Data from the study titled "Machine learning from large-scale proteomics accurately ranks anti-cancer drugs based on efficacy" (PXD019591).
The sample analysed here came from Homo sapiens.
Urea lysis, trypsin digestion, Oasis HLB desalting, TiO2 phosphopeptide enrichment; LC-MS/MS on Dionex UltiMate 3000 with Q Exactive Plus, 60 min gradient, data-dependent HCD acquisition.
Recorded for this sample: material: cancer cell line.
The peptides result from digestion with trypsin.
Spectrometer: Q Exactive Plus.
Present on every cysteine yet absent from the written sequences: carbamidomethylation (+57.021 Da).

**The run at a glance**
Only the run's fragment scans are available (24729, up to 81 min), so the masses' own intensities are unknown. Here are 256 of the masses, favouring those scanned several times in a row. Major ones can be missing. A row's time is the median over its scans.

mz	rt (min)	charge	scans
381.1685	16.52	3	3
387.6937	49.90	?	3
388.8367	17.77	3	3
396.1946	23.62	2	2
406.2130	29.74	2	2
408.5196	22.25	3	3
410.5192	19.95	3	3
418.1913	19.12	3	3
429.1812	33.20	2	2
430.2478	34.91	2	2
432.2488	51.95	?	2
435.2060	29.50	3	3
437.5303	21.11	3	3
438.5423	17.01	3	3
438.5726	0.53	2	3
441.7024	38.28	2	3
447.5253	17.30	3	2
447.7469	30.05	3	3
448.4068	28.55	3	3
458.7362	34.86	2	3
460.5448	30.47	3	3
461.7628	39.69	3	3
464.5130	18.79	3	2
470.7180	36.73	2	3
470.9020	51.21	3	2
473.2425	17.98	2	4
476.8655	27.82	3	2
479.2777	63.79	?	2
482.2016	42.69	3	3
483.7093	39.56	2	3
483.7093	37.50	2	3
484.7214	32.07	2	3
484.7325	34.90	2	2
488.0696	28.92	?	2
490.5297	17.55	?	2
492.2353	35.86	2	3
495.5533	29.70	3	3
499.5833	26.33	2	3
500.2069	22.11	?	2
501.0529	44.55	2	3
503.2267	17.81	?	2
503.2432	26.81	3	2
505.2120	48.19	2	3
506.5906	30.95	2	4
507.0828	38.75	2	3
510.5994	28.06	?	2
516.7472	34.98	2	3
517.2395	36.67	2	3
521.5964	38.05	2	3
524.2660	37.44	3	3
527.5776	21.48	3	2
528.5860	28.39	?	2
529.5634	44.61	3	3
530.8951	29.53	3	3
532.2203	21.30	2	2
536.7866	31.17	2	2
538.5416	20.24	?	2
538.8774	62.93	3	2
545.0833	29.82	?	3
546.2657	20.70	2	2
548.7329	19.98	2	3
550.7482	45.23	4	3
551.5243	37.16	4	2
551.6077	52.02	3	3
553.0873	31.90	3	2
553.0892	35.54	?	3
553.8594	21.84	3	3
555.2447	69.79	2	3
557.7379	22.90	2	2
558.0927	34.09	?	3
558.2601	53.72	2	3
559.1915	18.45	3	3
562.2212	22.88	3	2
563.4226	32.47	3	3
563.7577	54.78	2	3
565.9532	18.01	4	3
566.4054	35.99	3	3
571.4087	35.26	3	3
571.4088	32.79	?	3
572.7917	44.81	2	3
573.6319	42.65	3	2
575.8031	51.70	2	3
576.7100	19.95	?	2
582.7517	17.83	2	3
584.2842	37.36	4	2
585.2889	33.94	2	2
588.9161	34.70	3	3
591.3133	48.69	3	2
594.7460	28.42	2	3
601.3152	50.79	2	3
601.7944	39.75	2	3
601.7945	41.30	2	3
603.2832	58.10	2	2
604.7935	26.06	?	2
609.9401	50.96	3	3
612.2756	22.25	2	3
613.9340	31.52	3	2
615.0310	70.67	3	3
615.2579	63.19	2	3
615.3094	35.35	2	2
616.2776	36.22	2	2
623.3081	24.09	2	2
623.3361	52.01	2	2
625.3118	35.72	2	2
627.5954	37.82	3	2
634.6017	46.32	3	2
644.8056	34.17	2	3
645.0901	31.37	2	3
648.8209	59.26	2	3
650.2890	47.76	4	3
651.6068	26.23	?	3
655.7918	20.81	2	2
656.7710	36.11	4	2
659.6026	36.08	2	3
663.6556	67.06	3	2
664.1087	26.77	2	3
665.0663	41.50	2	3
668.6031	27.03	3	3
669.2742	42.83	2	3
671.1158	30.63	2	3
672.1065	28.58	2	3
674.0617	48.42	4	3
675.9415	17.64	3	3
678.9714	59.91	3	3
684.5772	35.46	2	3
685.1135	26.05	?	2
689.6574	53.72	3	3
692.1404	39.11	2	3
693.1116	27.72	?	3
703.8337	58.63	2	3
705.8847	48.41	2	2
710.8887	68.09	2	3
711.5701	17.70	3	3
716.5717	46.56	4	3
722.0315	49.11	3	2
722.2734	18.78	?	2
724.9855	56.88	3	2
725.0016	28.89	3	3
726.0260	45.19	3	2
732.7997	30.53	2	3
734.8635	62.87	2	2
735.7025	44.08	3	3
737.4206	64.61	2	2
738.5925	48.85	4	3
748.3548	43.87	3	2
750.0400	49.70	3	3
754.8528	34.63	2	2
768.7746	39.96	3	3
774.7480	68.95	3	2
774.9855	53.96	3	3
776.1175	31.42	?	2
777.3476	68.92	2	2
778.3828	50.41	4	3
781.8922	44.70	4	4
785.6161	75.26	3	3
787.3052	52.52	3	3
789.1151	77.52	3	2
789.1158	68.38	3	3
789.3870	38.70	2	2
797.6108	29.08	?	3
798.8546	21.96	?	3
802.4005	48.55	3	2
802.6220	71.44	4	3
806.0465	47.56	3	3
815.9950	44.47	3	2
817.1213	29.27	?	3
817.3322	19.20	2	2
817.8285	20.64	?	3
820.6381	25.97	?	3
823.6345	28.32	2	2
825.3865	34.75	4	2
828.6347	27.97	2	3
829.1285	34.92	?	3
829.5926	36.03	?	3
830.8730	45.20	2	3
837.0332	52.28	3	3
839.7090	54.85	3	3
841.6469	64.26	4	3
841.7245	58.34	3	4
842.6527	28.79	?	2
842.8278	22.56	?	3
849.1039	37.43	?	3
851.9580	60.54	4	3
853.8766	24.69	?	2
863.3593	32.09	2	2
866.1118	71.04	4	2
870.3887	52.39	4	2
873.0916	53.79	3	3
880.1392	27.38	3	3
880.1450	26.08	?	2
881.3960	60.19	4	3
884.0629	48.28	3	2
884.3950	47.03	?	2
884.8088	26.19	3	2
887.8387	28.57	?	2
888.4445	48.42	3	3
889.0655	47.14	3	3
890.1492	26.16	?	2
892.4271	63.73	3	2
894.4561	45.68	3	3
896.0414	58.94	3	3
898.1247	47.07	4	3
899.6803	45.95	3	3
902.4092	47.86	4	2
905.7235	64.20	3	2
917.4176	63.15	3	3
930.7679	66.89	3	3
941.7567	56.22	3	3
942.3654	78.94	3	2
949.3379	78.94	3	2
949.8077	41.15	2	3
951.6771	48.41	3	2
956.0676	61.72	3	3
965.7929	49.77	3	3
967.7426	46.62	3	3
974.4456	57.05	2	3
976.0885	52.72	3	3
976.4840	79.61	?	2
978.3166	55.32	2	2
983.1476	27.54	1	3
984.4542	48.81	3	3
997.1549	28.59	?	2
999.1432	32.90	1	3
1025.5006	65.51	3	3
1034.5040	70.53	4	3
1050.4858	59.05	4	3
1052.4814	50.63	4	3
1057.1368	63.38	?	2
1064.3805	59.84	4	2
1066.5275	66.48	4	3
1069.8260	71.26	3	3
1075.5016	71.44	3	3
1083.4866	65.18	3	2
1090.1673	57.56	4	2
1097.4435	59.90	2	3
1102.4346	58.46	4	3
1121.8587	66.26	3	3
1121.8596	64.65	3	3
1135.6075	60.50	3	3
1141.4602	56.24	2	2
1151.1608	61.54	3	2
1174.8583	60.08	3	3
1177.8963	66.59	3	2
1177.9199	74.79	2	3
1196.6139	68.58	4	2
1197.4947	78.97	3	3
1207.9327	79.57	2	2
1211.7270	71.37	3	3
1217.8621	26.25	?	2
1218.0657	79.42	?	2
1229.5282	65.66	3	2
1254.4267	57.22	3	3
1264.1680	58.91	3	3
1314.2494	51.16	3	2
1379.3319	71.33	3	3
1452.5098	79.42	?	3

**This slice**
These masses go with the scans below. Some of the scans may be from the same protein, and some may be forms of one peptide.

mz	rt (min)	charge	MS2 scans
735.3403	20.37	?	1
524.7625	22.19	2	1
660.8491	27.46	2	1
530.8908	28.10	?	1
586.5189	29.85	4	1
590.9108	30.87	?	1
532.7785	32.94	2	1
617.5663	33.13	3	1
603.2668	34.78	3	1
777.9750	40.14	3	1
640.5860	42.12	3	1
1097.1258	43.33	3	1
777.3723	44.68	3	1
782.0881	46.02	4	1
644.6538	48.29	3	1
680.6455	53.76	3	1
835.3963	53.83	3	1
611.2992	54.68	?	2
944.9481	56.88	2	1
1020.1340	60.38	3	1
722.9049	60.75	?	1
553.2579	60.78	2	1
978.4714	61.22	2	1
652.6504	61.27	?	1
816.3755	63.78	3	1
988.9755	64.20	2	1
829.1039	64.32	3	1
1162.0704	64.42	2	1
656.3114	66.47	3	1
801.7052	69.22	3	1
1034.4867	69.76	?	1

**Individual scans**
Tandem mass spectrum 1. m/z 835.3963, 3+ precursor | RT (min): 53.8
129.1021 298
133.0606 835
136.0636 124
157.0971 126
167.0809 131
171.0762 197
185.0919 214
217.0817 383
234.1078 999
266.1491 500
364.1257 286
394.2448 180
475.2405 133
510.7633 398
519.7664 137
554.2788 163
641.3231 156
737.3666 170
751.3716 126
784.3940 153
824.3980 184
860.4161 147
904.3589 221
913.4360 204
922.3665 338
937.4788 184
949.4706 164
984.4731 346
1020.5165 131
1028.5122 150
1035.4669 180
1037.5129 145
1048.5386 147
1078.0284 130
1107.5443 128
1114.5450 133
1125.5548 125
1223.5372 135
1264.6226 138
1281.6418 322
ID: S(ph)PVKPMDSITSPSIAELHNSVTN
Estimated confidence: firm, 99%
Fragment annotation:
mz,ion
133.0606,y1 +N
234.1078,y2 +T
784.3940,y7
913.4360,y8 +E
984.4731,y9 +A
1281.6418,y12 +PSI
641.3231,y12++
364.1257,b3 +S(ph)PV
922.3665,b8
1223.5372,b11 +ITS
217.0817,y2-NH3
1264.6226,y12-NH3
167.0809,b2-H3PO4
266.1491,b3-H3PO4
394.2448,b4-H3PO4
737.3666,b7-H3PO4
824.3980,b8-H3PO4
904.3589,b8-H2O
937.4788,b9-H3PO4
519.7664,b10-H3PO4++
1125.5548,b11-H3PO4
1037.5129,b20-H3PO4++
157.0971,int SP-CO
185.0919,int SP

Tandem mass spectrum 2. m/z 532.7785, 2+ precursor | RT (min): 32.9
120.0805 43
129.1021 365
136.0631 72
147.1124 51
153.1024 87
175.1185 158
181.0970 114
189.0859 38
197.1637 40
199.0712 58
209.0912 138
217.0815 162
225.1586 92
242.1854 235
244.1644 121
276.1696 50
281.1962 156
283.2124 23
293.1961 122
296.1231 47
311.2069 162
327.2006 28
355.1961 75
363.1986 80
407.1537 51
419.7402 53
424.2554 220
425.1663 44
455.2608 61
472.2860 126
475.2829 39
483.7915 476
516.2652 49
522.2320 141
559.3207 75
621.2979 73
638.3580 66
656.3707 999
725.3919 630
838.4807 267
ID: KLS(ph)PSPSLR
Estimated confidence: firm, 99%
Fragment annotation:
mz,ion
175.1185,y1 +R
472.2860,y4 +PSL
559.3207,y5 +S
656.3707,y6 +P
242.1854,b2 +KL
455.2608,y4-NH3
638.3580,y6-H2O
725.3919,y7-H3PO4
363.1986,y7-H3PO4++
838.4807,y8-H3PO4
419.7402,y8-H3PO4++
225.1586,b2-NH3
311.2069,b3-H3PO4
483.7915,prec-H3PO4++

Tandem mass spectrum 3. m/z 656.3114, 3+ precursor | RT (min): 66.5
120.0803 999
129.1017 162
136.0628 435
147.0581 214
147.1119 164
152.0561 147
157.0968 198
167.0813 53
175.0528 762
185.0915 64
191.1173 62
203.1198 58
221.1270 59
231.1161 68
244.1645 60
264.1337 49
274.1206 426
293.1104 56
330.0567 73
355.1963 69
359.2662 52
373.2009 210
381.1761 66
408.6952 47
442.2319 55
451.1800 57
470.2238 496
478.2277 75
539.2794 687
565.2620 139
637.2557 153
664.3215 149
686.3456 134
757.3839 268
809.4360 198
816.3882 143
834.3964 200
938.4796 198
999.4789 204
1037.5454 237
ID: SPPPADVSTFLAFPS(ph)PEK
Estimated confidence: firm, 99%
Fragment annotation:
mz,ion
147.1119,y1 +K
373.2009,y3 +PE
637.2557,y5 +PS(ph)
185.0915,b2 +SP
565.2620,b6
664.3215,b7 +V
999.4789,b10 +STF
129.1017,y1-H2O
355.1963,y3-H2O
442.2319,y4-H3PO4
539.2794,y5-H3PO4
686.3456,y6-H3PO4
757.3839,y7-H3PO4
167.0813,b2-H2O
264.1337,b3-H2O
834.3964,b9-H2O
157.0968,a2
381.1761,int PPAD
470.2238,int PADVS
478.2277,int PPPAD
120.0803,imm(F)

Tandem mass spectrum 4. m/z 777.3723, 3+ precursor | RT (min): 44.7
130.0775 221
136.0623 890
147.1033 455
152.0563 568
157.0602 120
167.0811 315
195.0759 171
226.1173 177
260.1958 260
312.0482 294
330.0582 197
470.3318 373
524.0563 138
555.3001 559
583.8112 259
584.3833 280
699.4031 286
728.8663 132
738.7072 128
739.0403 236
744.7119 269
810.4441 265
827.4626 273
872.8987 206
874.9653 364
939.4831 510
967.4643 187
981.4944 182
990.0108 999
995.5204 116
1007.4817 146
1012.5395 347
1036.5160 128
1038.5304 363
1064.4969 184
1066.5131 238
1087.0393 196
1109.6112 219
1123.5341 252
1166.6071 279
ID: SS(ph)PTEERPTVGPGQQDNPLLK
Estimated confidence: fair, 80%
Other possibilities: S(ph)SPTEERPTVGPGQQDNPLLK (speculative, 20%)
The site of the modification is ambiguous.
Fragment annotation for the first candidate:
mz,ion
260.1958,y2 +LK
470.3318,y4 +PL
699.4031,y6 +DN
827.4626,y7 +Q
1012.5395,y9 +GQ
555.3001,y10++ +P
1166.6071,y11 +G
583.8112,y11++
810.4441,y15++
874.9653,y16++ +E
939.4831,y17++ +E
990.0108,y18++ +T
1038.5304,y19++ +P
995.5204,y9-NH3
981.4944,y18-NH3++
157.0602,b2-H3PO4
1066.5131,b10-H3PO4
1123.5341,b11-H3PO4
744.7119,prec-H3PO4+++

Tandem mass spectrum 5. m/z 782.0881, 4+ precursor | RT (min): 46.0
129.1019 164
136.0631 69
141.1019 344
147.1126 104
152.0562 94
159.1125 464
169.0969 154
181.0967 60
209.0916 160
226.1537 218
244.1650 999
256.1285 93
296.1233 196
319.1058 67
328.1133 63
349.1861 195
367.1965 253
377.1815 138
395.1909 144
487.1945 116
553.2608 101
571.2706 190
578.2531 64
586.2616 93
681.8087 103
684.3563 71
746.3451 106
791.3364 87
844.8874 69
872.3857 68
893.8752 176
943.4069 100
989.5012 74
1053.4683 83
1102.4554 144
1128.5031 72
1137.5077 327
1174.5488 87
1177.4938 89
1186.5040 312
ID: EPSVPASCAVSATYERS(ph)PS(ph)PAHLPDDPK
Estimated confidence: speculative, 15%
Other possibilities: EPS(ph)VPASCAVSATYERSPS(ph)PAHLPDDPK (speculative, 5%); EPS(ph)VPASCAVSATYERS(ph)PSPAHLPDDPK (speculative, 5%); EPSVPASCAVS(ph)ATYERSPS(ph)PAHLPDDPK (speculative, 5%)
The site of the modification is ambiguous.
Fragment annotation for the first candidate:
mz,ion
147.1126,y1 +K
244.1650,y2 +P
571.2706,y5 +PDD
684.3563,y6 +L
989.5012,y9 +PAH
129.1019,y1-H2O
226.1537,y2-H2O
553.2608,y5-H2O
209.0916,b2-H2O
296.1233,b3-H2O
395.1909,b4-H2O
844.8874,b16-NH3++
256.1285,int PAS
319.1058,int ASC
328.1133,int PDD
487.1945,int PASCA
586.2616,int PASCAV

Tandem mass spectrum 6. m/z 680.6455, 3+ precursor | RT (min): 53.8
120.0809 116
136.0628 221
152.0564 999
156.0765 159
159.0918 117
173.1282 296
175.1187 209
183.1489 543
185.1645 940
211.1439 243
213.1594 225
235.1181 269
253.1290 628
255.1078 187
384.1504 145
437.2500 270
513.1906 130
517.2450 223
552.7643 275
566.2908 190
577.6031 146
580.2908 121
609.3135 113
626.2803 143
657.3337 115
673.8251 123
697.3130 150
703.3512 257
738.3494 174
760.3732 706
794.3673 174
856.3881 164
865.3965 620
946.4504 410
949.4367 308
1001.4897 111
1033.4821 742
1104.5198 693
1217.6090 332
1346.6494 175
ID: LVGS(ph)QEELASWGHEYVR
Estimated confidence: firm, 99%
Fragment annotation:
mz,ion
175.1187,y1 +R
437.2500,y3 +YV
566.2908,y4 +E
703.3512,y5 +H
760.3732,y6 +G
946.4504,y7 +W
1033.4821,y8 +S
517.2450,y8++
1104.5198,y9 +A
552.7643,y9++
1217.6090,y10 +L
1346.6494,y11 +E
673.8251,y11++
738.3494,y12++ +E
213.1594,b2 +LV
865.3965,y15-H3PO4++
185.1645,a2
159.0918,imm(W)

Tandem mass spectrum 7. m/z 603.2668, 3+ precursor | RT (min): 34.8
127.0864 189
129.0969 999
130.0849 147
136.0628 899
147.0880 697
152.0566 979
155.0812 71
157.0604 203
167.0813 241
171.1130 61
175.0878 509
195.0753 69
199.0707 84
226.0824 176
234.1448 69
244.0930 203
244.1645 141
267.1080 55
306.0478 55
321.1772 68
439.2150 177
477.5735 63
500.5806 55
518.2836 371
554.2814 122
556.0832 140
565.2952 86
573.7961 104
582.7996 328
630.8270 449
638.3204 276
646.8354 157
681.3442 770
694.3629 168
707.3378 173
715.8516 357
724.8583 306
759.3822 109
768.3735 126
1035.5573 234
ID: SSSSS(ph)QESLNRPFSSK
Estimated confidence: good, 95%
Fragment annotation:
mz,ion
234.1448,y2 +SK
321.1772,y3 +S
565.2952,y5 +PF
1035.5573,y9
518.2836,y9++
582.7996,y10++ +E
646.8354,y11++ +Q
130.0849,y1-NH3
573.7961,y10-H2O++
638.3204,y11-NH3++
681.3442,y12-H3PO4++
724.8583,y13-H3PO4++
768.3735,y14-H3PO4++
157.0604,b2-H2O
244.0930,b3-H2O

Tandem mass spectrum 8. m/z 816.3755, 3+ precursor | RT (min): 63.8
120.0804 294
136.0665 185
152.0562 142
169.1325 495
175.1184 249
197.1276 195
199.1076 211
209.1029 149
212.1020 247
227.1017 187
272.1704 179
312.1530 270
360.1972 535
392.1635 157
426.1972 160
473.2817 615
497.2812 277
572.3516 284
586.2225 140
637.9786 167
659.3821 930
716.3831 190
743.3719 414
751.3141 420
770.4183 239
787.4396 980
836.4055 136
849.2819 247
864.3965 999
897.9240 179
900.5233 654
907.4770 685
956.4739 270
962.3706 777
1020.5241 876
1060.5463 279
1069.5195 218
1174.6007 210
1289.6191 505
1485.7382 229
ID: AHS(ph)NPDFLPVDNCLQSVLGQR
Estimated confidence: firm, 99%
Fragment annotation:
mz,ion
175.1184,y1 +R
360.1972,y3 +GQ
473.2817,y4 +L
572.3516,y5 +V
659.3821,y6 +S
787.4396,y7 +Q
900.5233,y8 +L
1060.5463,y9 +C
1174.6007,y10 +N
1289.6191,y11 +D
1485.7382,y13 +PV
743.3719,y13++
209.1029,b2 +AH
849.2819,b7
962.3706,b8 +L
770.4183,y7-NH3
392.1635,b4-H3PO4
751.3141,b7-H3PO4
864.3965,b8-H3PO4
169.1325,int PV-CO
197.1276,int PV
212.1020,int NP
312.1530,int PVD
426.1972,int PVDN
120.0804,imm(F)

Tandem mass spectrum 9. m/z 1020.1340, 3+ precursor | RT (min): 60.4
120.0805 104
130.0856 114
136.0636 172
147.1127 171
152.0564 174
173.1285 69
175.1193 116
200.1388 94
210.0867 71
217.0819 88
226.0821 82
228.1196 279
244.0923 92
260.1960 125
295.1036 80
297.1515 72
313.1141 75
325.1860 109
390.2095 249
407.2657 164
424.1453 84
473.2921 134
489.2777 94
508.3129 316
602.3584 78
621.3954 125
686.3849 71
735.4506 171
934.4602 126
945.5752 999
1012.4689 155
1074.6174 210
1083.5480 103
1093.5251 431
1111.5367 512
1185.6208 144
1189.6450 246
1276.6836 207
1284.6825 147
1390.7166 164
ID: ASSISLDHNSVSSS(ph)SENSDEPLNLTFIK
Estimated confidence: tentative, 40%
Other possibilities: ASSISLDHNSVSSSS(ph)ENSDEPLNLTFIK (speculative, 25%); ASSISLDHNSVSS(ph)SSENSDEPLNLTFIK (speculative, 20%); ASSISLDHNSVS(ph)SSSENSDEPLNLTFIK (speculative, 5%)
The site of the modification is ambiguous.
Fragment annotation for the first candidate:
mz,ion
147.1127,y1 +K
260.1960,y2 +I
407.2657,y3 +F
508.3129,y4 +T
621.3954,y5 +L
945.5752,y8 +PLN
473.2921,y8++
1074.6174,y9 +E
1189.6450,y10 +D
1276.6836,y11 +S
1390.7166,y12 +N
1012.4689,b10
1111.5367,b11 +V
130.0856,y1-NH3
1093.5251,b11-H2O
1083.5480,a11
217.0819,int SE
226.0821,int EN-H2O
244.0923,int EN
325.1860,int PLN
686.3849,int PLNLTF
120.0805,imm(F)

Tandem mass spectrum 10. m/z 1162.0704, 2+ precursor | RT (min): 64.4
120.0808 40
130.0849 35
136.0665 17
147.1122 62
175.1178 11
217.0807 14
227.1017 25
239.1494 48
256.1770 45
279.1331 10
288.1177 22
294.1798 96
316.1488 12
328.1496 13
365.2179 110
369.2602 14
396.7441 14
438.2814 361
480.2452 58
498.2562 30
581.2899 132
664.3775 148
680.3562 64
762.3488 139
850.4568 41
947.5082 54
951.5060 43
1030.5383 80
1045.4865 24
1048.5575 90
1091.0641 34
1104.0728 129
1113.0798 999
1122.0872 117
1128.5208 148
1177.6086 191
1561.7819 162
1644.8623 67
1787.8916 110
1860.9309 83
ID: VRLS(ph)PEPWTPETGLVTDAFK
Estimated confidence: firm, 99%
Fragment annotation:
mz,ion
147.1122,y1 +K
294.1798,y2 +F
365.2179,y3 +A
480.2452,y4 +D
581.2899,y5 +T
680.3562,y6 +V
850.4568,y8 +GL
951.5060,y9 +T
1177.6086,y11 +PE
1561.7819,y14 +PWT
1787.8916,y16 +PE
256.1770,b2 +VR
369.2602,b3 +L
762.3488,b6 +S(ph)PE
1045.4865,b8 +PW
130.0849,y1-NH3
239.1494,b2-NH3
438.2814,b4-H3PO4
664.3775,b6-H3PO4
947.5082,b8-H3PO4
1048.5575,b9-H3PO4
1128.5208,b9-H2O
1644.8623,b15-H3PO4
1860.9309,b17-H3PO4
1113.0798,prec-H3PO4++
217.0807,int TD
227.1017,int PE
288.1177,int ETG
316.1488,int VTD
328.1496,int TPE
498.2562,int PETGL
120.0808,imm(F)

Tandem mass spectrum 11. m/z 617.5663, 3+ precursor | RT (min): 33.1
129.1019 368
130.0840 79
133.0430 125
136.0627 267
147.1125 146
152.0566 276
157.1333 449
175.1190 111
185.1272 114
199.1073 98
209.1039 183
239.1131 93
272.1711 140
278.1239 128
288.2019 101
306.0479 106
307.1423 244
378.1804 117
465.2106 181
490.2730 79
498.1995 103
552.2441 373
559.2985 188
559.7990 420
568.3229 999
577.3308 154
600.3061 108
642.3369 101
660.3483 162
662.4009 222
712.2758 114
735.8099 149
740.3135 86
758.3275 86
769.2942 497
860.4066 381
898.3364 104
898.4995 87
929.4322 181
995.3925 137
ID: AIS(ph)VHST(ph)PEGCSSACK
Estimated confidence: tentative, 55%
Other possibilities: AIS(ph)VHS(ph)TPEGCSSACK (speculative, 35%); AISVHS(ph)T(ph)PEGCSSACK (speculative, 5%)
The site of the modification is ambiguous.
Fragment annotation for the first candidate:
mz,ion
147.1125,y1 +K
307.1423,y2 +C
378.1804,y3 +A
465.2106,y4 +S
552.2441,y5 +S
712.2758,y6 +C
769.2942,y7 +G
898.3364,y8 +E
995.3925,y9 +P
498.1995,y9++
185.1272,b2 +AI
129.1019,y1-H2O
130.0840,y1-NH3
490.2730,b5-H3PO4
758.3275,b7-H3PO4
157.1333,a2
133.0430,imm(C(cam))

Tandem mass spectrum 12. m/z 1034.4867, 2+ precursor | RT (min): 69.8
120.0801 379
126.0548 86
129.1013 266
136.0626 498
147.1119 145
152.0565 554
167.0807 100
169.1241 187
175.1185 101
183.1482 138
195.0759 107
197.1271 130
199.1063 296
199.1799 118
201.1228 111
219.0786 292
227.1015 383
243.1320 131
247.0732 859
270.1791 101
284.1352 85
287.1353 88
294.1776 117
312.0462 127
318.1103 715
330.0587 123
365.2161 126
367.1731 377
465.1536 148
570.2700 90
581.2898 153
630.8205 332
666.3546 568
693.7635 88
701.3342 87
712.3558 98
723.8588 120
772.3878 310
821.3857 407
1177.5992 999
Relative to scan 10, the neutral mass is about 255.17 Da lighter. The peaks in common include that scan's y1, y2, y3, y5 and y11.
ID: LSPEPWT(ph)PETGLVTDAFK
Estimated confidence: firm, 99%
Fragment annotation:
mz,ion
147.1119,y1 +K
294.1776,y2 +F
365.2161,y3 +A
581.2898,y5 +TD
1177.5992,y11
821.3857,y14++ +PWT(ph)
201.1228,b2 +LS
129.1013,y1-H2O
630.8205,y12-H3PO4++
723.8588,y13-H3PO4++
772.3878,y14-H3PO4++
270.1791,a3
465.1536,int PWT(ph)
120.0801,imm(F)

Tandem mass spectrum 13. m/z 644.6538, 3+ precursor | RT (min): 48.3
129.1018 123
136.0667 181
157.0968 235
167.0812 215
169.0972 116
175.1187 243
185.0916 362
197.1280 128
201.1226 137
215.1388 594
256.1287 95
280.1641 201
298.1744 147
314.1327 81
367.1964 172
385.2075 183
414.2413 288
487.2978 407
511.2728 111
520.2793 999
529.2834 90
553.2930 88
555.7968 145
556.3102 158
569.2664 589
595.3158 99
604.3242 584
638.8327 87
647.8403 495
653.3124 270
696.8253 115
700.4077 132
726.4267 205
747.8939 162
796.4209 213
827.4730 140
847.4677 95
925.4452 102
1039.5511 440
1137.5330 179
ID: ELPSLSPAPDTGLS(ph)PSKR
Estimated confidence: firm, 99%
Fragment annotation:
mz,ion
175.1187,y1 +R
487.2978,y4 +PSK
925.4452,y8
1137.5330,y10 +PD
569.2664,y10++
653.3124,y12++ +PA
696.8253,y13++ +S
726.4267,y7-H3PO4
827.4730,y8-H3PO4
414.2413,y8-H3PO4++
1039.5511,y10-H3PO4
520.2793,y10-H3PO4++
555.7968,y11-H3PO4++
604.3242,y12-H3PO4++
647.8403,y13-H3PO4++
747.8939,y15-H3PO4++
796.4209,y16-H3PO4++
215.1388,a2
157.0968,int PS-CO
167.0812,int PS-H2O
169.0972,int PA
185.0916,int PS
201.1226,int SL
256.1287,int SPA
280.1641,int LPS-H2O
298.1744,int LPS
314.1327,int PDT
385.2075,int PSLS
553.2930,int PSLSPA

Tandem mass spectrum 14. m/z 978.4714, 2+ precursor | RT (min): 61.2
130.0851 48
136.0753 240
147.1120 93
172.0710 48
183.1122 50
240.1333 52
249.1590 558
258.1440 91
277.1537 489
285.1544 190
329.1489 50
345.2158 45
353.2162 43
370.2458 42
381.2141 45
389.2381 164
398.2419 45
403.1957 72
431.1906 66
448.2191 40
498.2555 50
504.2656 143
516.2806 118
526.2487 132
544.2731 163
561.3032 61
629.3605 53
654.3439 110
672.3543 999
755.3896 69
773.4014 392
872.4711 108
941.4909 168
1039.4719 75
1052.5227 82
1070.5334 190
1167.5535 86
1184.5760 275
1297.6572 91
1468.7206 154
ID: LYIGNLNES(ph)VTPADLEK
Estimated confidence: firm, 98%
Fragment annotation:
mz,ion
147.1120,y1 +K
389.2381,y3 +LE
504.2656,y4 +D
672.3543,y6 +PA
773.4014,y7 +T
872.4711,y8 +V
1039.4719,y9 +S(ph)
277.1537,b2 +LY
561.3032,b5 +IGN
130.0851,y1-NH3
258.1440,y2-H2O
654.3439,y6-H2O
755.3896,y7-H2O
941.4909,y9-H3PO4
1070.5334,y10-H3PO4
1184.5760,y11-H3PO4
1297.6572,y12-H3PO4
1468.7206,y14-H3PO4
544.2731,b5-NH3
249.1590,a2
172.0710,int GN
285.1544,int IGN
398.2419,int IGNL
448.2191,int YIGN
526.2487,int PADLE
136.0753,imm(Y)

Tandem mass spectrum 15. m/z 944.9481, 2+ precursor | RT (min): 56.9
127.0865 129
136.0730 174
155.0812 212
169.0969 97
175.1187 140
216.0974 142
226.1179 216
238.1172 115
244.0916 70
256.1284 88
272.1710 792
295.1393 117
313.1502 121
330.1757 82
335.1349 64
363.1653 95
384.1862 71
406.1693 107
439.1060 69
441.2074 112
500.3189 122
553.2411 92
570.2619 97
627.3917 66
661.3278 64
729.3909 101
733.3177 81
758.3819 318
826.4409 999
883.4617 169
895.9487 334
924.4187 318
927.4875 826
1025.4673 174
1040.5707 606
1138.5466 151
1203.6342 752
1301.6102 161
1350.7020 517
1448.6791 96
ID: GPASQFYITPSTSLS(ph)PR
Estimated confidence: good, 85%
Other possibilities: GPASQFYITPSTS(ph)LSPR (speculative, 10%)
The site of the modification is ambiguous.
Fragment annotation for the first candidate:
mz,ion
175.1187,y1 +R
272.1710,y2 +P
924.4187,y8
1025.4673,y9 +T
1138.5466,y10 +I
1301.6102,y11 +Y
1448.6791,y12 +F
155.0812,b2 +GP
226.1179,b3 +A
313.1502,b4 +S
441.2074,b5 +Q
729.3909,y7-H3PO4
826.4409,y8-H3PO4
927.4875,y9-H3PO4
1040.5707,y10-H3PO4
1203.6342,y11-H3PO4
1350.7020,y12-H3PO4
295.1393,b4-H2O
570.2619,b6-H2O
127.0865,a2
895.9487,prec-H3PO4++
169.0969,int PA
216.0974,int SQ
238.1172,int PAS-H2O
256.1284,int PAS
363.1653,int SQF
384.1862,int PASQ
136.0730,imm(Y)

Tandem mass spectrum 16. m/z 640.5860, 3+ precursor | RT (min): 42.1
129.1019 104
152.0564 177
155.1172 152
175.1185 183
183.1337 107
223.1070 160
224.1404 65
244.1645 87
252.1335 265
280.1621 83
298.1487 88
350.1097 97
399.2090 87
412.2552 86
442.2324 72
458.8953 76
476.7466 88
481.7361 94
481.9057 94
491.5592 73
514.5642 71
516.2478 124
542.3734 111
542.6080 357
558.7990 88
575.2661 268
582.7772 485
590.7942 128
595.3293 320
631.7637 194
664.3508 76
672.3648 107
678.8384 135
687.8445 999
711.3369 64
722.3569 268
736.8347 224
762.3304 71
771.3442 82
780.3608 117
ID: S(ph)LS(ph)PLGGRDDS(ph)PVSHR
Estimated confidence: good, 90%
Fragment annotation:
mz,ion
175.1185,y1 +R
399.2090,y3 +SH
595.3293,y5 +PV
762.3304,y6 +S(ph)
631.7637,y11++
736.8347,y13++ +PL
491.5592,y13+++
664.3508,y6-H3PO4
582.7772,y11-H3PO4++
687.8445,y13-H3PO4++
771.3442,y14-H3PO4++
350.1097,b3-H3PO4

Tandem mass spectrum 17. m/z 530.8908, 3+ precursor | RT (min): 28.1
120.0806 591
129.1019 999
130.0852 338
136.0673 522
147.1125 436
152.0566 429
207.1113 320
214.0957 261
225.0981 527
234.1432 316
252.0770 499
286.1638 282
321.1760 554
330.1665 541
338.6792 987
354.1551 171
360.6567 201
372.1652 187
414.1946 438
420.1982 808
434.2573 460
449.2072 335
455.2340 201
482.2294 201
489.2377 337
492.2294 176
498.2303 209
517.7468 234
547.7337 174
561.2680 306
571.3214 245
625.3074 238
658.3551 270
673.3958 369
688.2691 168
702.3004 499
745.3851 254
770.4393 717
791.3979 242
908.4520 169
ID: FSHSGS(ph)YSSHISSK
Estimated confidence: good, 95%
Fragment annotation:
mz,ion
147.1125,y1 +K
234.1432,y2 +S
321.1760,y3 +S
434.2573,y4 +I
571.3214,y5 +H
286.1638,y5++
658.3551,y6 +S
745.3851,y7 +S
908.4520,y8 +Y
372.1652,b3 +FSH
129.1019,y1-H2O
130.0852,y1-NH3
489.2377,y9-H3PO4++
517.7468,y10-H3PO4++
561.2680,y11-H3PO4++
354.1551,b3-H2O
207.1113,a2
498.2303,prec-H3PO4+++
120.0806,imm(F)

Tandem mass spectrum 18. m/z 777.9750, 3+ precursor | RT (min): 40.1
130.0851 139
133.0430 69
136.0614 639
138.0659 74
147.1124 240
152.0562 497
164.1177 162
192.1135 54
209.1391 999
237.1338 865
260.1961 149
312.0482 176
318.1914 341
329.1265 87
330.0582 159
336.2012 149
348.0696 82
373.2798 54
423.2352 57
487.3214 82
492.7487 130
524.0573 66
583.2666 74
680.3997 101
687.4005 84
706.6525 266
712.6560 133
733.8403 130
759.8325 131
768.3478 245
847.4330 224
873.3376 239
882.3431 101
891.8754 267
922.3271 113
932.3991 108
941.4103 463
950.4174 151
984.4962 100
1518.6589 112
ID: HVVSCS(ph)S(ph)QDSTHCAENLLK
Estimated confidence: speculative, 30%
Other possibilities: HVVSCS(ph)SQDS(ph)THCAENLLK (speculative, 30%); HVVSCSS(ph)QDS(ph)THCAENLLK (speculative, 25%)
The site of the modification is ambiguous.
Fragment annotation for the first candidate:
mz,ion
147.1124,y1 +K
260.1961,y2 +L
373.2798,y3 +L
487.3214,y4 +N
687.4005,y6 +AE
847.4330,y7 +C
984.4962,y8 +H
492.7487,y8++
237.1338,b2 +HV
336.2012,b3 +V
423.2352,b4 +S
583.2666,b5 +C
130.0851,y1-NH3
318.1914,b3-H2O
209.1391,a2
133.0430,imm(C(cam))

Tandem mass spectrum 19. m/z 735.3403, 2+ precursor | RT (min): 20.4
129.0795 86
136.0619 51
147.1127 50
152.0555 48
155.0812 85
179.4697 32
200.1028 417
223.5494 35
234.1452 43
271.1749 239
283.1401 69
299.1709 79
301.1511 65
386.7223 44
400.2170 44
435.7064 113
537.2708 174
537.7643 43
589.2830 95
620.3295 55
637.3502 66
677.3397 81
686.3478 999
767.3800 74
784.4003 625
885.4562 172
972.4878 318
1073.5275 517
ID: AGAVTSTPNRNS(ph)SK
Estimated confidence: fair, 80%
Other possibilities: AGAVTSTPNRNSS(ph)K (speculative, 15%)
The site of the modification is ambiguous.
Fragment annotation for the first candidate:
mz,ion
147.1127,y1 +K
234.1452,y2 +S
200.1028,b3 +AGA
299.1709,b4 +V
400.2170,b5 +T
784.4003,y7-H3PO4
885.4562,y8-H3PO4
972.4878,y9-H3PO4
1073.5275,y10-H3PO4
537.2708,y10-H3PO4++
271.1749,a4
686.3478,prec-H3PO4++

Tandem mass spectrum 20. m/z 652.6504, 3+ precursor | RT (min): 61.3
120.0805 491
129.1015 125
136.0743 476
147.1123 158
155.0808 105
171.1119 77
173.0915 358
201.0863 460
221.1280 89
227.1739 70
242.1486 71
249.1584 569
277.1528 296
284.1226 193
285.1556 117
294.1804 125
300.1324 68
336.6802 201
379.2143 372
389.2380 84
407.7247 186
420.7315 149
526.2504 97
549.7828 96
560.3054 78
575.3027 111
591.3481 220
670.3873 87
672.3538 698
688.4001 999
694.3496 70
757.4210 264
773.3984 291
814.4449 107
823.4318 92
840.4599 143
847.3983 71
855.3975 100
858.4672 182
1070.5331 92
Same neutral mass as scan 14, at another charge and at about the same time. Recurring here: that scan's b2, y1, y3, y6 and y7.
ID: LYIGNLNES(ph)VTPADLEK
Estimated confidence: good, 90%
Fragment annotation:
mz,ion
147.1123,y1 +K
389.2380,y3 +LE
575.3027,y5 +AD
672.3538,y6 +P
336.6802,y6++
773.3984,y7 +T
277.1528,b2 +LY
129.1015,y1-H2O
1070.5331,y10-H3PO4
249.1584,a2
284.1226,int PAD
285.1556,int IGN
526.2504,int PADLE
136.0743,imm(Y)

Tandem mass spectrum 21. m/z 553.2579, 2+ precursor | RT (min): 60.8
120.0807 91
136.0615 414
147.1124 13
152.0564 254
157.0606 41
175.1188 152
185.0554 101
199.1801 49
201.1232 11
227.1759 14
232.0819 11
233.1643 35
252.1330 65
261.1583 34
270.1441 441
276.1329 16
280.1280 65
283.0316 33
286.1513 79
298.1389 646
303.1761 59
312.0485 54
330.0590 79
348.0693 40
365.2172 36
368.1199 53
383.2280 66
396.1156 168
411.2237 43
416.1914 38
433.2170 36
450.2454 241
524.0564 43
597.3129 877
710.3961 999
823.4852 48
ID: S(ph)DIIFFQR
Estimated confidence: firm, 99%
Fragment annotation:
mz,ion
175.1188,y1 +R
303.1761,y2 +Q
450.2454,y3 +F
597.3129,y4 +F
710.3961,y5 +I
823.4852,y6 +I
283.0316,b2 +S(ph)D
396.1156,b3 +I
286.1513,y2-NH3
433.2170,y3-NH3
185.0554,b2-H3PO4
298.1389,b3-H3PO4
411.2237,b4-H3PO4
368.1199,a3
199.1801,int II-CO
227.1759,int II
233.1643,int IF-CO
261.1583,int IF
276.1329,int FQ
120.0807,imm(F)

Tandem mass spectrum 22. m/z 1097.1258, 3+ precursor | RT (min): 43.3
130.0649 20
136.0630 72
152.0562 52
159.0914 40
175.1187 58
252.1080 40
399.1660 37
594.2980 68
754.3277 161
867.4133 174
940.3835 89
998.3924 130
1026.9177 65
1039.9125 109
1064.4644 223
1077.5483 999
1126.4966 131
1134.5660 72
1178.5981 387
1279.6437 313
ID: WTEGQSNHS(ph)TGYESDNHTTPILCGAQYR
Estimated confidence: speculative, 30%
Other possibilities: WTEGQSNHSTGYES(ph)DNHTTPILCGAQYR (speculative, 30%); WTEGQSNHST(ph)GYESDNHTTPILCGAQYR (speculative, 20%); WTEGQS(ph)NHSTGYESDNHTTPILCGAQYR (speculative, 5%)
The site of the modification is ambiguous.
Fragment annotation for the first candidate:
mz,ion
175.1187,y1 +R
594.2980,y5
754.3277,y6 +C
867.4133,y7 +L
1077.5483,y9 +PI
1178.5981,y10 +T
1279.6437,y11 +T
940.3835,b8
1126.4966,y20-H3PO4++
399.1660,b3-H2O
1064.4644,prec-H3PO4+++
252.1080,int NH
159.0914,imm(W)

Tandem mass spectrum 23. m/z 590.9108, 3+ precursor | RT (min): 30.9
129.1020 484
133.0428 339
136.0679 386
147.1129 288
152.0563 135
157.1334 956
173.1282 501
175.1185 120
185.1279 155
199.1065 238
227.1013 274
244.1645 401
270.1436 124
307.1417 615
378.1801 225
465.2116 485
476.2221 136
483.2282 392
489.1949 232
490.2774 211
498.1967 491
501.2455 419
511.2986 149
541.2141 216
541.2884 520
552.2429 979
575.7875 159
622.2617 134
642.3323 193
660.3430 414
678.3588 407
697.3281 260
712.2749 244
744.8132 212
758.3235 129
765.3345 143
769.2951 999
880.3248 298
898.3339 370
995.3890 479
ID: AIS(ph)VHSTPEGCSSACK
Estimated confidence: good, 90%
Other possibilities: AISVHS(ph)TPEGCSSACK (speculative, 5%)
The site of the modification is ambiguous.
Fragment annotation for the first candidate:
mz,ion
147.1129,y1 +K
307.1417,y2 +C
378.1801,y3 +A
465.2116,y4 +S
552.2429,y5 +S
712.2749,y6 +C
769.2951,y7 +G
898.3339,y8 +E
995.3890,y9 +P
498.1967,y9++
185.1279,b2 +AI
129.1020,y1-H2O
880.3248,y8-H2O
489.1949,y9-H2O++
744.8132,y14-H3PO4++
490.2774,b5-H3PO4
678.3588,b7-H3PO4
758.3235,b7-H2O
157.1334,a2
199.1065,int TP
227.1013,int PE
133.0428,imm(C(cam))

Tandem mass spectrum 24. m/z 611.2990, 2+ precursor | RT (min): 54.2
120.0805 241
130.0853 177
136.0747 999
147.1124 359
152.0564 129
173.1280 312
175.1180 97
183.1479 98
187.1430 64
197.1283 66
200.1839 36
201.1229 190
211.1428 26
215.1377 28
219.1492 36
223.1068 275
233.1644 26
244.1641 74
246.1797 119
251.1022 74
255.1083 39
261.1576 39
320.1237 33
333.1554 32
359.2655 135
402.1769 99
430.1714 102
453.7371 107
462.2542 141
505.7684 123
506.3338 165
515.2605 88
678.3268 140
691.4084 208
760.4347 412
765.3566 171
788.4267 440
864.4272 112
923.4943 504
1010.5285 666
ID: ISYS(ph)GQFLVK
Estimated confidence: firm, 99%
Fragment annotation:
mz,ion
147.1124,y1 +K
246.1797,y2 +V
359.2655,y3 +L
506.3338,y4 +F
691.4084,y6 +GQ
201.1229,b2 +IS
130.0853,y1-NH3
760.4347,y7-H3PO4
923.4943,y8-H3PO4
462.2542,y8-H3PO4++
1010.5285,y9-H3PO4
505.7684,y9-H3PO4++
765.3566,b7-H3PO4
173.1280,a2
223.1068,int SY-CO
233.1644,int FL-CO
251.1022,int SY
261.1576,int FL
333.1554,int GQF
120.0805,imm(F)
136.0747,imm(Y)

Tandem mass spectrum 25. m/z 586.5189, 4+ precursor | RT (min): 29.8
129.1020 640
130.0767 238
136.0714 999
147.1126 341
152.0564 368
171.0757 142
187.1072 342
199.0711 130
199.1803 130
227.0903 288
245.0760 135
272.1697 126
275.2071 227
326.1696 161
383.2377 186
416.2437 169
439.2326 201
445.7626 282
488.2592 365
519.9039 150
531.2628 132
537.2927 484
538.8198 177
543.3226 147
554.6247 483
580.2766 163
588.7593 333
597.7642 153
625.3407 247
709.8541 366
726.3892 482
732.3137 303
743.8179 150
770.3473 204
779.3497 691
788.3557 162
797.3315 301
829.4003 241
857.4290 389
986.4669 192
ID: RKS(ph)QVNGEAGSYEMTNQHVK
Estimated confidence: tentative, 50%
Other possibilities: RKSQVNGEAGS(ph)YEMTNQHVK (speculative, 30%); RKSQVNGEAGSY(ph)EMTNQHVK (speculative, 5%)
The site of the modification is ambiguous.
Fragment annotation for the first candidate:
mz,ion
147.1126,y1 +K
383.2377,y3 +HV
625.3407,y5 +NQ
726.3892,y6 +T
857.4290,y7 +M
986.4669,y8 +E
597.7642,b11++
743.8179,b13++ +YE
129.1020,y1-H2O
588.7593,b11-H2O++

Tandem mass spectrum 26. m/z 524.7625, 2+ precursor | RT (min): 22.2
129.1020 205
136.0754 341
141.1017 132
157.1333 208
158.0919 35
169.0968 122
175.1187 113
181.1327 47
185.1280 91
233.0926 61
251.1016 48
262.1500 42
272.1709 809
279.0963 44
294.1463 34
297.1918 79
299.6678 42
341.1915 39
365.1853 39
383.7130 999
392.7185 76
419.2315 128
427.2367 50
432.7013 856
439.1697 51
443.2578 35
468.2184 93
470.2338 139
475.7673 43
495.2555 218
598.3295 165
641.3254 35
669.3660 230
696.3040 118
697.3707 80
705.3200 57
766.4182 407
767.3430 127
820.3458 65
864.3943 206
ID: LAPAKES(ph)PR
Estimated confidence: firm, 99%
Fragment annotation:
mz,ion
175.1187,y1 +R
272.1709,y2 +P
439.1697,y3 +S(ph)
696.3040,y5 +KE
767.3430,y6 +A
864.3943,y7 +P
432.7013,y7++
468.2184,y8++ +A
185.1280,b2 +LA
158.0919,y1-NH3
341.1915,y3-H3PO4
470.2338,y4-H3PO4
598.3295,y5-H3PO4
299.6678,y5-H3PO4++
669.3660,y6-H3PO4
766.4182,y7-H3PO4
383.7130,y7-H3PO4++
419.2315,y8-H3PO4++
157.1333,a2
141.1017,int AP-CO
169.0968,int AP
297.1918,int PAK

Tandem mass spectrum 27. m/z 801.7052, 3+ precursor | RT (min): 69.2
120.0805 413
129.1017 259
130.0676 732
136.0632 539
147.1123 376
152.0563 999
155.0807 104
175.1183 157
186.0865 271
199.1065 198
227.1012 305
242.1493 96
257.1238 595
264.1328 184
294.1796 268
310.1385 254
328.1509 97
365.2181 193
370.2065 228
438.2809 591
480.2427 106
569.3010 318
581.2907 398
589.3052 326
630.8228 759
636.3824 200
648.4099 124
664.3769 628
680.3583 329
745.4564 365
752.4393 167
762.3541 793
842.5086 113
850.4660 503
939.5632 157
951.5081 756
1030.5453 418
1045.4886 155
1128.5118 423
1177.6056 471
Compared with scan 10, the neutral mass is about 79.97 Da heavier. Shared peaks include that scan's y2, y3, y4, y5, y6, y8, y9 and y11.
ID: VRLS(ph)PEPWT(ph)PETGLVTDAFK
Estimated confidence: firm, 99%
Fragment annotation:
mz,ion
147.1123,y1 +K
294.1796,y2 +F
365.2181,y3 +A
480.2427,y4 +D
581.2907,y5 +T
680.3583,y6 +V
850.4660,y8 +GL
951.5081,y9 +T
1177.6056,y11 +PE
589.3052,y11++
762.3541,b6
1045.4886,b8 +PW
129.1017,y1-H2O
630.8228,y12-H3PO4++
120.0805,b2-NH3++
438.2809,b4-H3PO4
664.3769,b6-H3PO4
1128.5118,b9-H3PO4
199.1065,int PE-CO
227.1012,int PE
310.1385,int PET-H2O
328.1509,int PET

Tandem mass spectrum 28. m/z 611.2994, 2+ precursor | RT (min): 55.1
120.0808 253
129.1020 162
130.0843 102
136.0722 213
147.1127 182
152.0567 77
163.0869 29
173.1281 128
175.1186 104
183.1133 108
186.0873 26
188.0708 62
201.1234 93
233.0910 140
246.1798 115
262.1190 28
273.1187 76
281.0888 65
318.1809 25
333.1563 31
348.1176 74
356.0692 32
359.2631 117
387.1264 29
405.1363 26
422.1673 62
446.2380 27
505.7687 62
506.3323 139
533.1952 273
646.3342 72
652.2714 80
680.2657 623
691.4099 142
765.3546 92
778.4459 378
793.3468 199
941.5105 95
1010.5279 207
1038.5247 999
Same precursor as scan 24. A modification may sit on another residue here, which would move the fragments between the two sites. The peaks in common include scan 24's y1, y2, y3, y4 and y6.
ID: IS(ph)YSGQFLVK
Estimated confidence: firm, 99%
Fragment annotation:
mz,ion
147.1127,y1 +K
246.1798,y2 +V
359.2631,y3 +L
506.3323,y4 +F
691.4099,y6 +GQ
778.4459,y7 +S
941.5105,y8 +Y
281.0888,b2 +IS(ph)
129.1020,y1-H2O
130.0843,y1-NH3
1010.5279,y9-H3PO4
505.7687,y9-H3PO4++
183.1133,b2-H3PO4
765.3546,b7-H3PO4
273.1187,int SGQ
333.1563,int GQF
446.2380,int GQFL
120.0808,imm(F)

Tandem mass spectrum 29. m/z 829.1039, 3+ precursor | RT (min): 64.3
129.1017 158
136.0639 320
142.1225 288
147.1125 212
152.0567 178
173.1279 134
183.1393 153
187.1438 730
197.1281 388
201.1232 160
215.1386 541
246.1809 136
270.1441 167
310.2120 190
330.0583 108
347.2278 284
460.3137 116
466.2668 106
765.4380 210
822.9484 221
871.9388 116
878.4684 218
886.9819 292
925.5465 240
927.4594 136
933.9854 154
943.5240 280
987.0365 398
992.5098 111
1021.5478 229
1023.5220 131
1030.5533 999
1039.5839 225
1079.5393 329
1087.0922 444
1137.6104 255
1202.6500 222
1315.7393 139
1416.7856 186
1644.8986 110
ID: ITISSLQDLTLYNPERT(ph)ITVK
Estimated confidence: firm, 98%
Fragment annotation:
mz,ion
147.1125,y1 +K
246.1809,y2 +V
347.2278,y3 +T
460.3137,y4 +I
1023.5220,y8
871.9388,y14++
992.5098,y16++ +LQ
1079.5393,y18++ +SS
215.1386,b2 +IT
129.1017,y1-H2O
925.5465,y8-H3PO4
1039.5839,y9-H3PO4
1202.6500,y10-H3PO4
1315.7393,y11-H3PO4
1416.7856,y12-H3PO4
765.4380,y13-H3PO4++
1644.8986,y14-H3PO4
822.9484,y14-H3PO4++
886.9819,y15-H3PO4++
927.4594,y15-NH3++
943.5240,y16-H3PO4++
987.0365,y17-H3PO4++
1030.5533,y18-H3PO4++
1087.0922,y19-H3PO4++
1137.6104,y20-H3PO4++
197.1281,b2-H2O
310.2120,b3-H2O
187.1438,a2
173.1279,int IS-CO
201.1232,int IS

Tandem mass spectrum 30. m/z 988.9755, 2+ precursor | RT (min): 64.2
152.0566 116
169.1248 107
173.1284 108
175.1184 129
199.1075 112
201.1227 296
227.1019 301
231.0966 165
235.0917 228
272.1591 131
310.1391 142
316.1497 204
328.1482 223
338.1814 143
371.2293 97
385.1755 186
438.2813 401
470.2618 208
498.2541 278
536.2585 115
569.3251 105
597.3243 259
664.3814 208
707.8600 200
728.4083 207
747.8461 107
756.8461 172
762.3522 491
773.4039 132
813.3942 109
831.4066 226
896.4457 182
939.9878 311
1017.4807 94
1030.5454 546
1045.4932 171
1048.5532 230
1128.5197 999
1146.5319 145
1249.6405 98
Relative to scan 10, the neutral mass is about 346.19 Da lighter. The peaks in common include that scan's b6 and b8. Moved by the same mass: scan 10's y11 to 831.4066 (y8 here).
ID: VRLS(ph)PEPWTPETGLVTD
Estimated confidence: good, 90%
Fragment annotation:
mz,ion
235.0917,y2 +TD
831.4066,y8
536.2585,b4
762.3522,b6 +PE
1045.4932,b8 +PW
1146.5319,b9 +T
316.1497,y3-H2O
813.3942,y8-H2O
438.2813,b4-H3PO4
664.3814,b6-H3PO4
1048.5532,b9-H3PO4
1128.5197,b9-H2O
756.8461,b13-H2O++
773.4039,b14-H3PO4++
939.9878,prec-H3PO4++
173.1284,int VT-CO
199.1075,int TP
201.1227,int VT
227.1019,int PE
231.0966,int ET
272.1591,int TGL
310.1391,int TPE-H2O
328.1482,int TPE
371.2293,int TGLV
498.2541,int PETGL
597.3243,int PETGLV

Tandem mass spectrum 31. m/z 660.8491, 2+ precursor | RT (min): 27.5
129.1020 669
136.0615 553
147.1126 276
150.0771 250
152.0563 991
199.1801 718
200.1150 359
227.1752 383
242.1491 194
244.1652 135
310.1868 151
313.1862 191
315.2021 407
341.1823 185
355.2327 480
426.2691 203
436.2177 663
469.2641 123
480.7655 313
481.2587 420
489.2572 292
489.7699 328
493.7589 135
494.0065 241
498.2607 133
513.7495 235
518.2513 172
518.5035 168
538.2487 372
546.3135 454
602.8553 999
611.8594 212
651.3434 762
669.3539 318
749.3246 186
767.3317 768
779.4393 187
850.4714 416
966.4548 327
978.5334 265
ID: ILQAKPTSS(ph)PAK
Estimated confidence: fair, 70%
Other possibilities: ILQAKPTS(ph)SPAK (speculative, 20%); ILQAKPT(ph)SSPAK (speculative, 5%)
The site of the modification is ambiguous.
Fragment annotation for the first candidate:
mz,ion
147.1126,y1 +K
315.2021,y3 +PA
767.3317,y7
966.4548,y9 +AK
227.1752,b2 +IL
355.2327,b3 +Q
426.2691,b4 +A
129.1020,y1-H2O
669.3539,y7-H3PO4
749.3246,y7-H2O
199.1801,a2
611.8594,prec-H3PO4++
313.1862,int LQA

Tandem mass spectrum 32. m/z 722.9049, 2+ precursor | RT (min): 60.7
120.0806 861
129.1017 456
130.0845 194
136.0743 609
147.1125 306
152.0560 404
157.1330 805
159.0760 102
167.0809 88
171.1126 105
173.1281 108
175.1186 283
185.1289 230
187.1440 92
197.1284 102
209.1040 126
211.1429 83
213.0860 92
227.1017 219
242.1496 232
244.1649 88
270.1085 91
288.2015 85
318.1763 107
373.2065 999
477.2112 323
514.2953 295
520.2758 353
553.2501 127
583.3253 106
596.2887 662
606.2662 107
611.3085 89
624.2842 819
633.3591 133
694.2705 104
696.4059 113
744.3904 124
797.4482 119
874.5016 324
ID: ALGTEVIQLFPEK
Estimated confidence: firm, 99%
Fragment annotation:
mz,ion
147.1125,y1 +K
373.2065,y3 +PE
520.2758,y4 +F
633.3591,y5 +L
874.5016,y7 +IQ
185.1289,b2 +AL
242.1496,b3 +G
129.1017,y1-H2O
130.0845,y1-NH3
744.3904,y6-NH3
157.1330,a2
159.0760,int GT
171.1126,int LG
227.1017,int PE
120.0806,imm(F)

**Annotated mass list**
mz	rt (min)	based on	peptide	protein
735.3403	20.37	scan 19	AGAVTSTPNRNS(ph)SK (site uncertain)	PPM1H
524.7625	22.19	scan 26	LAPAKES(ph)PR	TCOF1
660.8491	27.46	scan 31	ILQAKPTSS(ph)PAK (site uncertain)	TCOF1
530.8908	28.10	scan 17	FSHSGS(ph)YSSHISSK	ZEB2 (or a close relative)
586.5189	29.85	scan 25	RKS(ph)QVNGEAGSYEMTNQHVK (site uncertain)	CTDSPL2
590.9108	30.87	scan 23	AIS(ph)VHSTPEGCSSACK (site uncertain)	IGF2BP1
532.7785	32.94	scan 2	KLS(ph)PSPSLR	ZC3H13
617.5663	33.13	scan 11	AIS(ph)VHST(ph)PEGCSSACK (site uncertain)	IGF2BP1
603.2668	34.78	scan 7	SSSSS(ph)QESLNRPFSSK	CLASP2
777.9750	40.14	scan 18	HVVSCS(ph)S(ph)QDSTHCAENLLK (site uncertain)	XRCC1
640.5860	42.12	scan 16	S(ph)LS(ph)PLGGRDDS(ph)PVSHR	CDK13
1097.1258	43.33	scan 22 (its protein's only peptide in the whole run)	WTEGQSNHS(ph)TGYESDNHTTPILCGAQYR (site uncertain)	WT1 (rests on one peptide)
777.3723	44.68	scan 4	SS(ph)PTEERPTVGPGQQDNPLLK (site uncertain)	KDM3B
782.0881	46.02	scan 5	EPSVPASCAVSATYERS(ph)PS(ph)PAHLPDDPK (only a guess)	LARP4B, if the peptide is right
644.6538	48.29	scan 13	ELPSLSPAPDTGLS(ph)PSKR	PI4KB
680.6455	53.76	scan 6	LVGS(ph)QEELASWGHEYVR	PSMD2
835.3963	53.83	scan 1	S(ph)PVKPMDSITSPSIAELHNSVTN	ZEB2
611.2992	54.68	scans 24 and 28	ISYS(ph)GQFLVK	IGF2BP1
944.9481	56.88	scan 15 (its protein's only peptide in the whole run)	GPASQFYITPSTSLS(ph)PR (site uncertain)	YLPM1 (rests on one peptide)
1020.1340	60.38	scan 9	ASSISLDHNSVSSS(ph)SENSDEPLNLTFIK (site uncertain)	ZEB2
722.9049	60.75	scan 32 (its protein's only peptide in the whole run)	ALGTEVIQLFPEK	AIFM1 (rests on one peptide)
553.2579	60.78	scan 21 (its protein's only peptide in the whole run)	S(ph)DIIFFQR	IL18 (rests on one peptide)
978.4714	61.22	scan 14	LYIGNLNES(ph)VTPADLEK	IGF2BP1
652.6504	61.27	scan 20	LYIGNLNES(ph)VTPADLEK	IGF2BP1
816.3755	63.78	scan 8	AHS(ph)NPDFLPVDNCLQSVLGQR	STRIP1
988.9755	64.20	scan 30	VRLS(ph)PEPWTPETGLVTD	ACSL4
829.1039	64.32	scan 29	ITISSLQDLTLYNPERT(ph)ITVK	IGF2BP1
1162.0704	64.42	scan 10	VRLS(ph)PEPWTPETGLVTDAFK	ACSL4
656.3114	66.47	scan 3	SPPPADVSTFLAFPS(ph)PEK	RANGAP1
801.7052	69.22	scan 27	VRLS(ph)PEPWT(ph)PETGLVTDAFK	ACSL4
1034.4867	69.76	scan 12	LSPEPWT(ph)PETGLVTDAFK	ACSL4 (or a close relative)

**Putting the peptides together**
- Scans 1, 9 and 17: 3 peptides of Zinc finger E-box-binding homeobox 2 (ZEB2, O60315). These scans cover residues 319-332, 731-753 and 839-866 of its 1214 residues. 1 of the peptides could also come from a close relative.
- Scans 10, 12, 27 and 30: 3 peptides of Long-chain-fatty-acid--CoA ligase 4 (ACSL4, O60488). These scans cover residues 671-690 of its 711 residues. 1 of the peptides could also come from a close relative.
- Scans 11, 14, 20, 23, 24, 28 and 29: 4 peptides of Insulin-like growth factor 2 mRNA-binding protein 1 (IGF2BP1, Q9NZI8). These scans cover residues 4-20, 27-36, 243-258 and 310-330 of its 577 residues.
- Scans 26 and 31: 2 peptides of Treacle protein (TCOF1, Q13428). These scans cover residues 575-586 and 900-908 of its 1488 residues.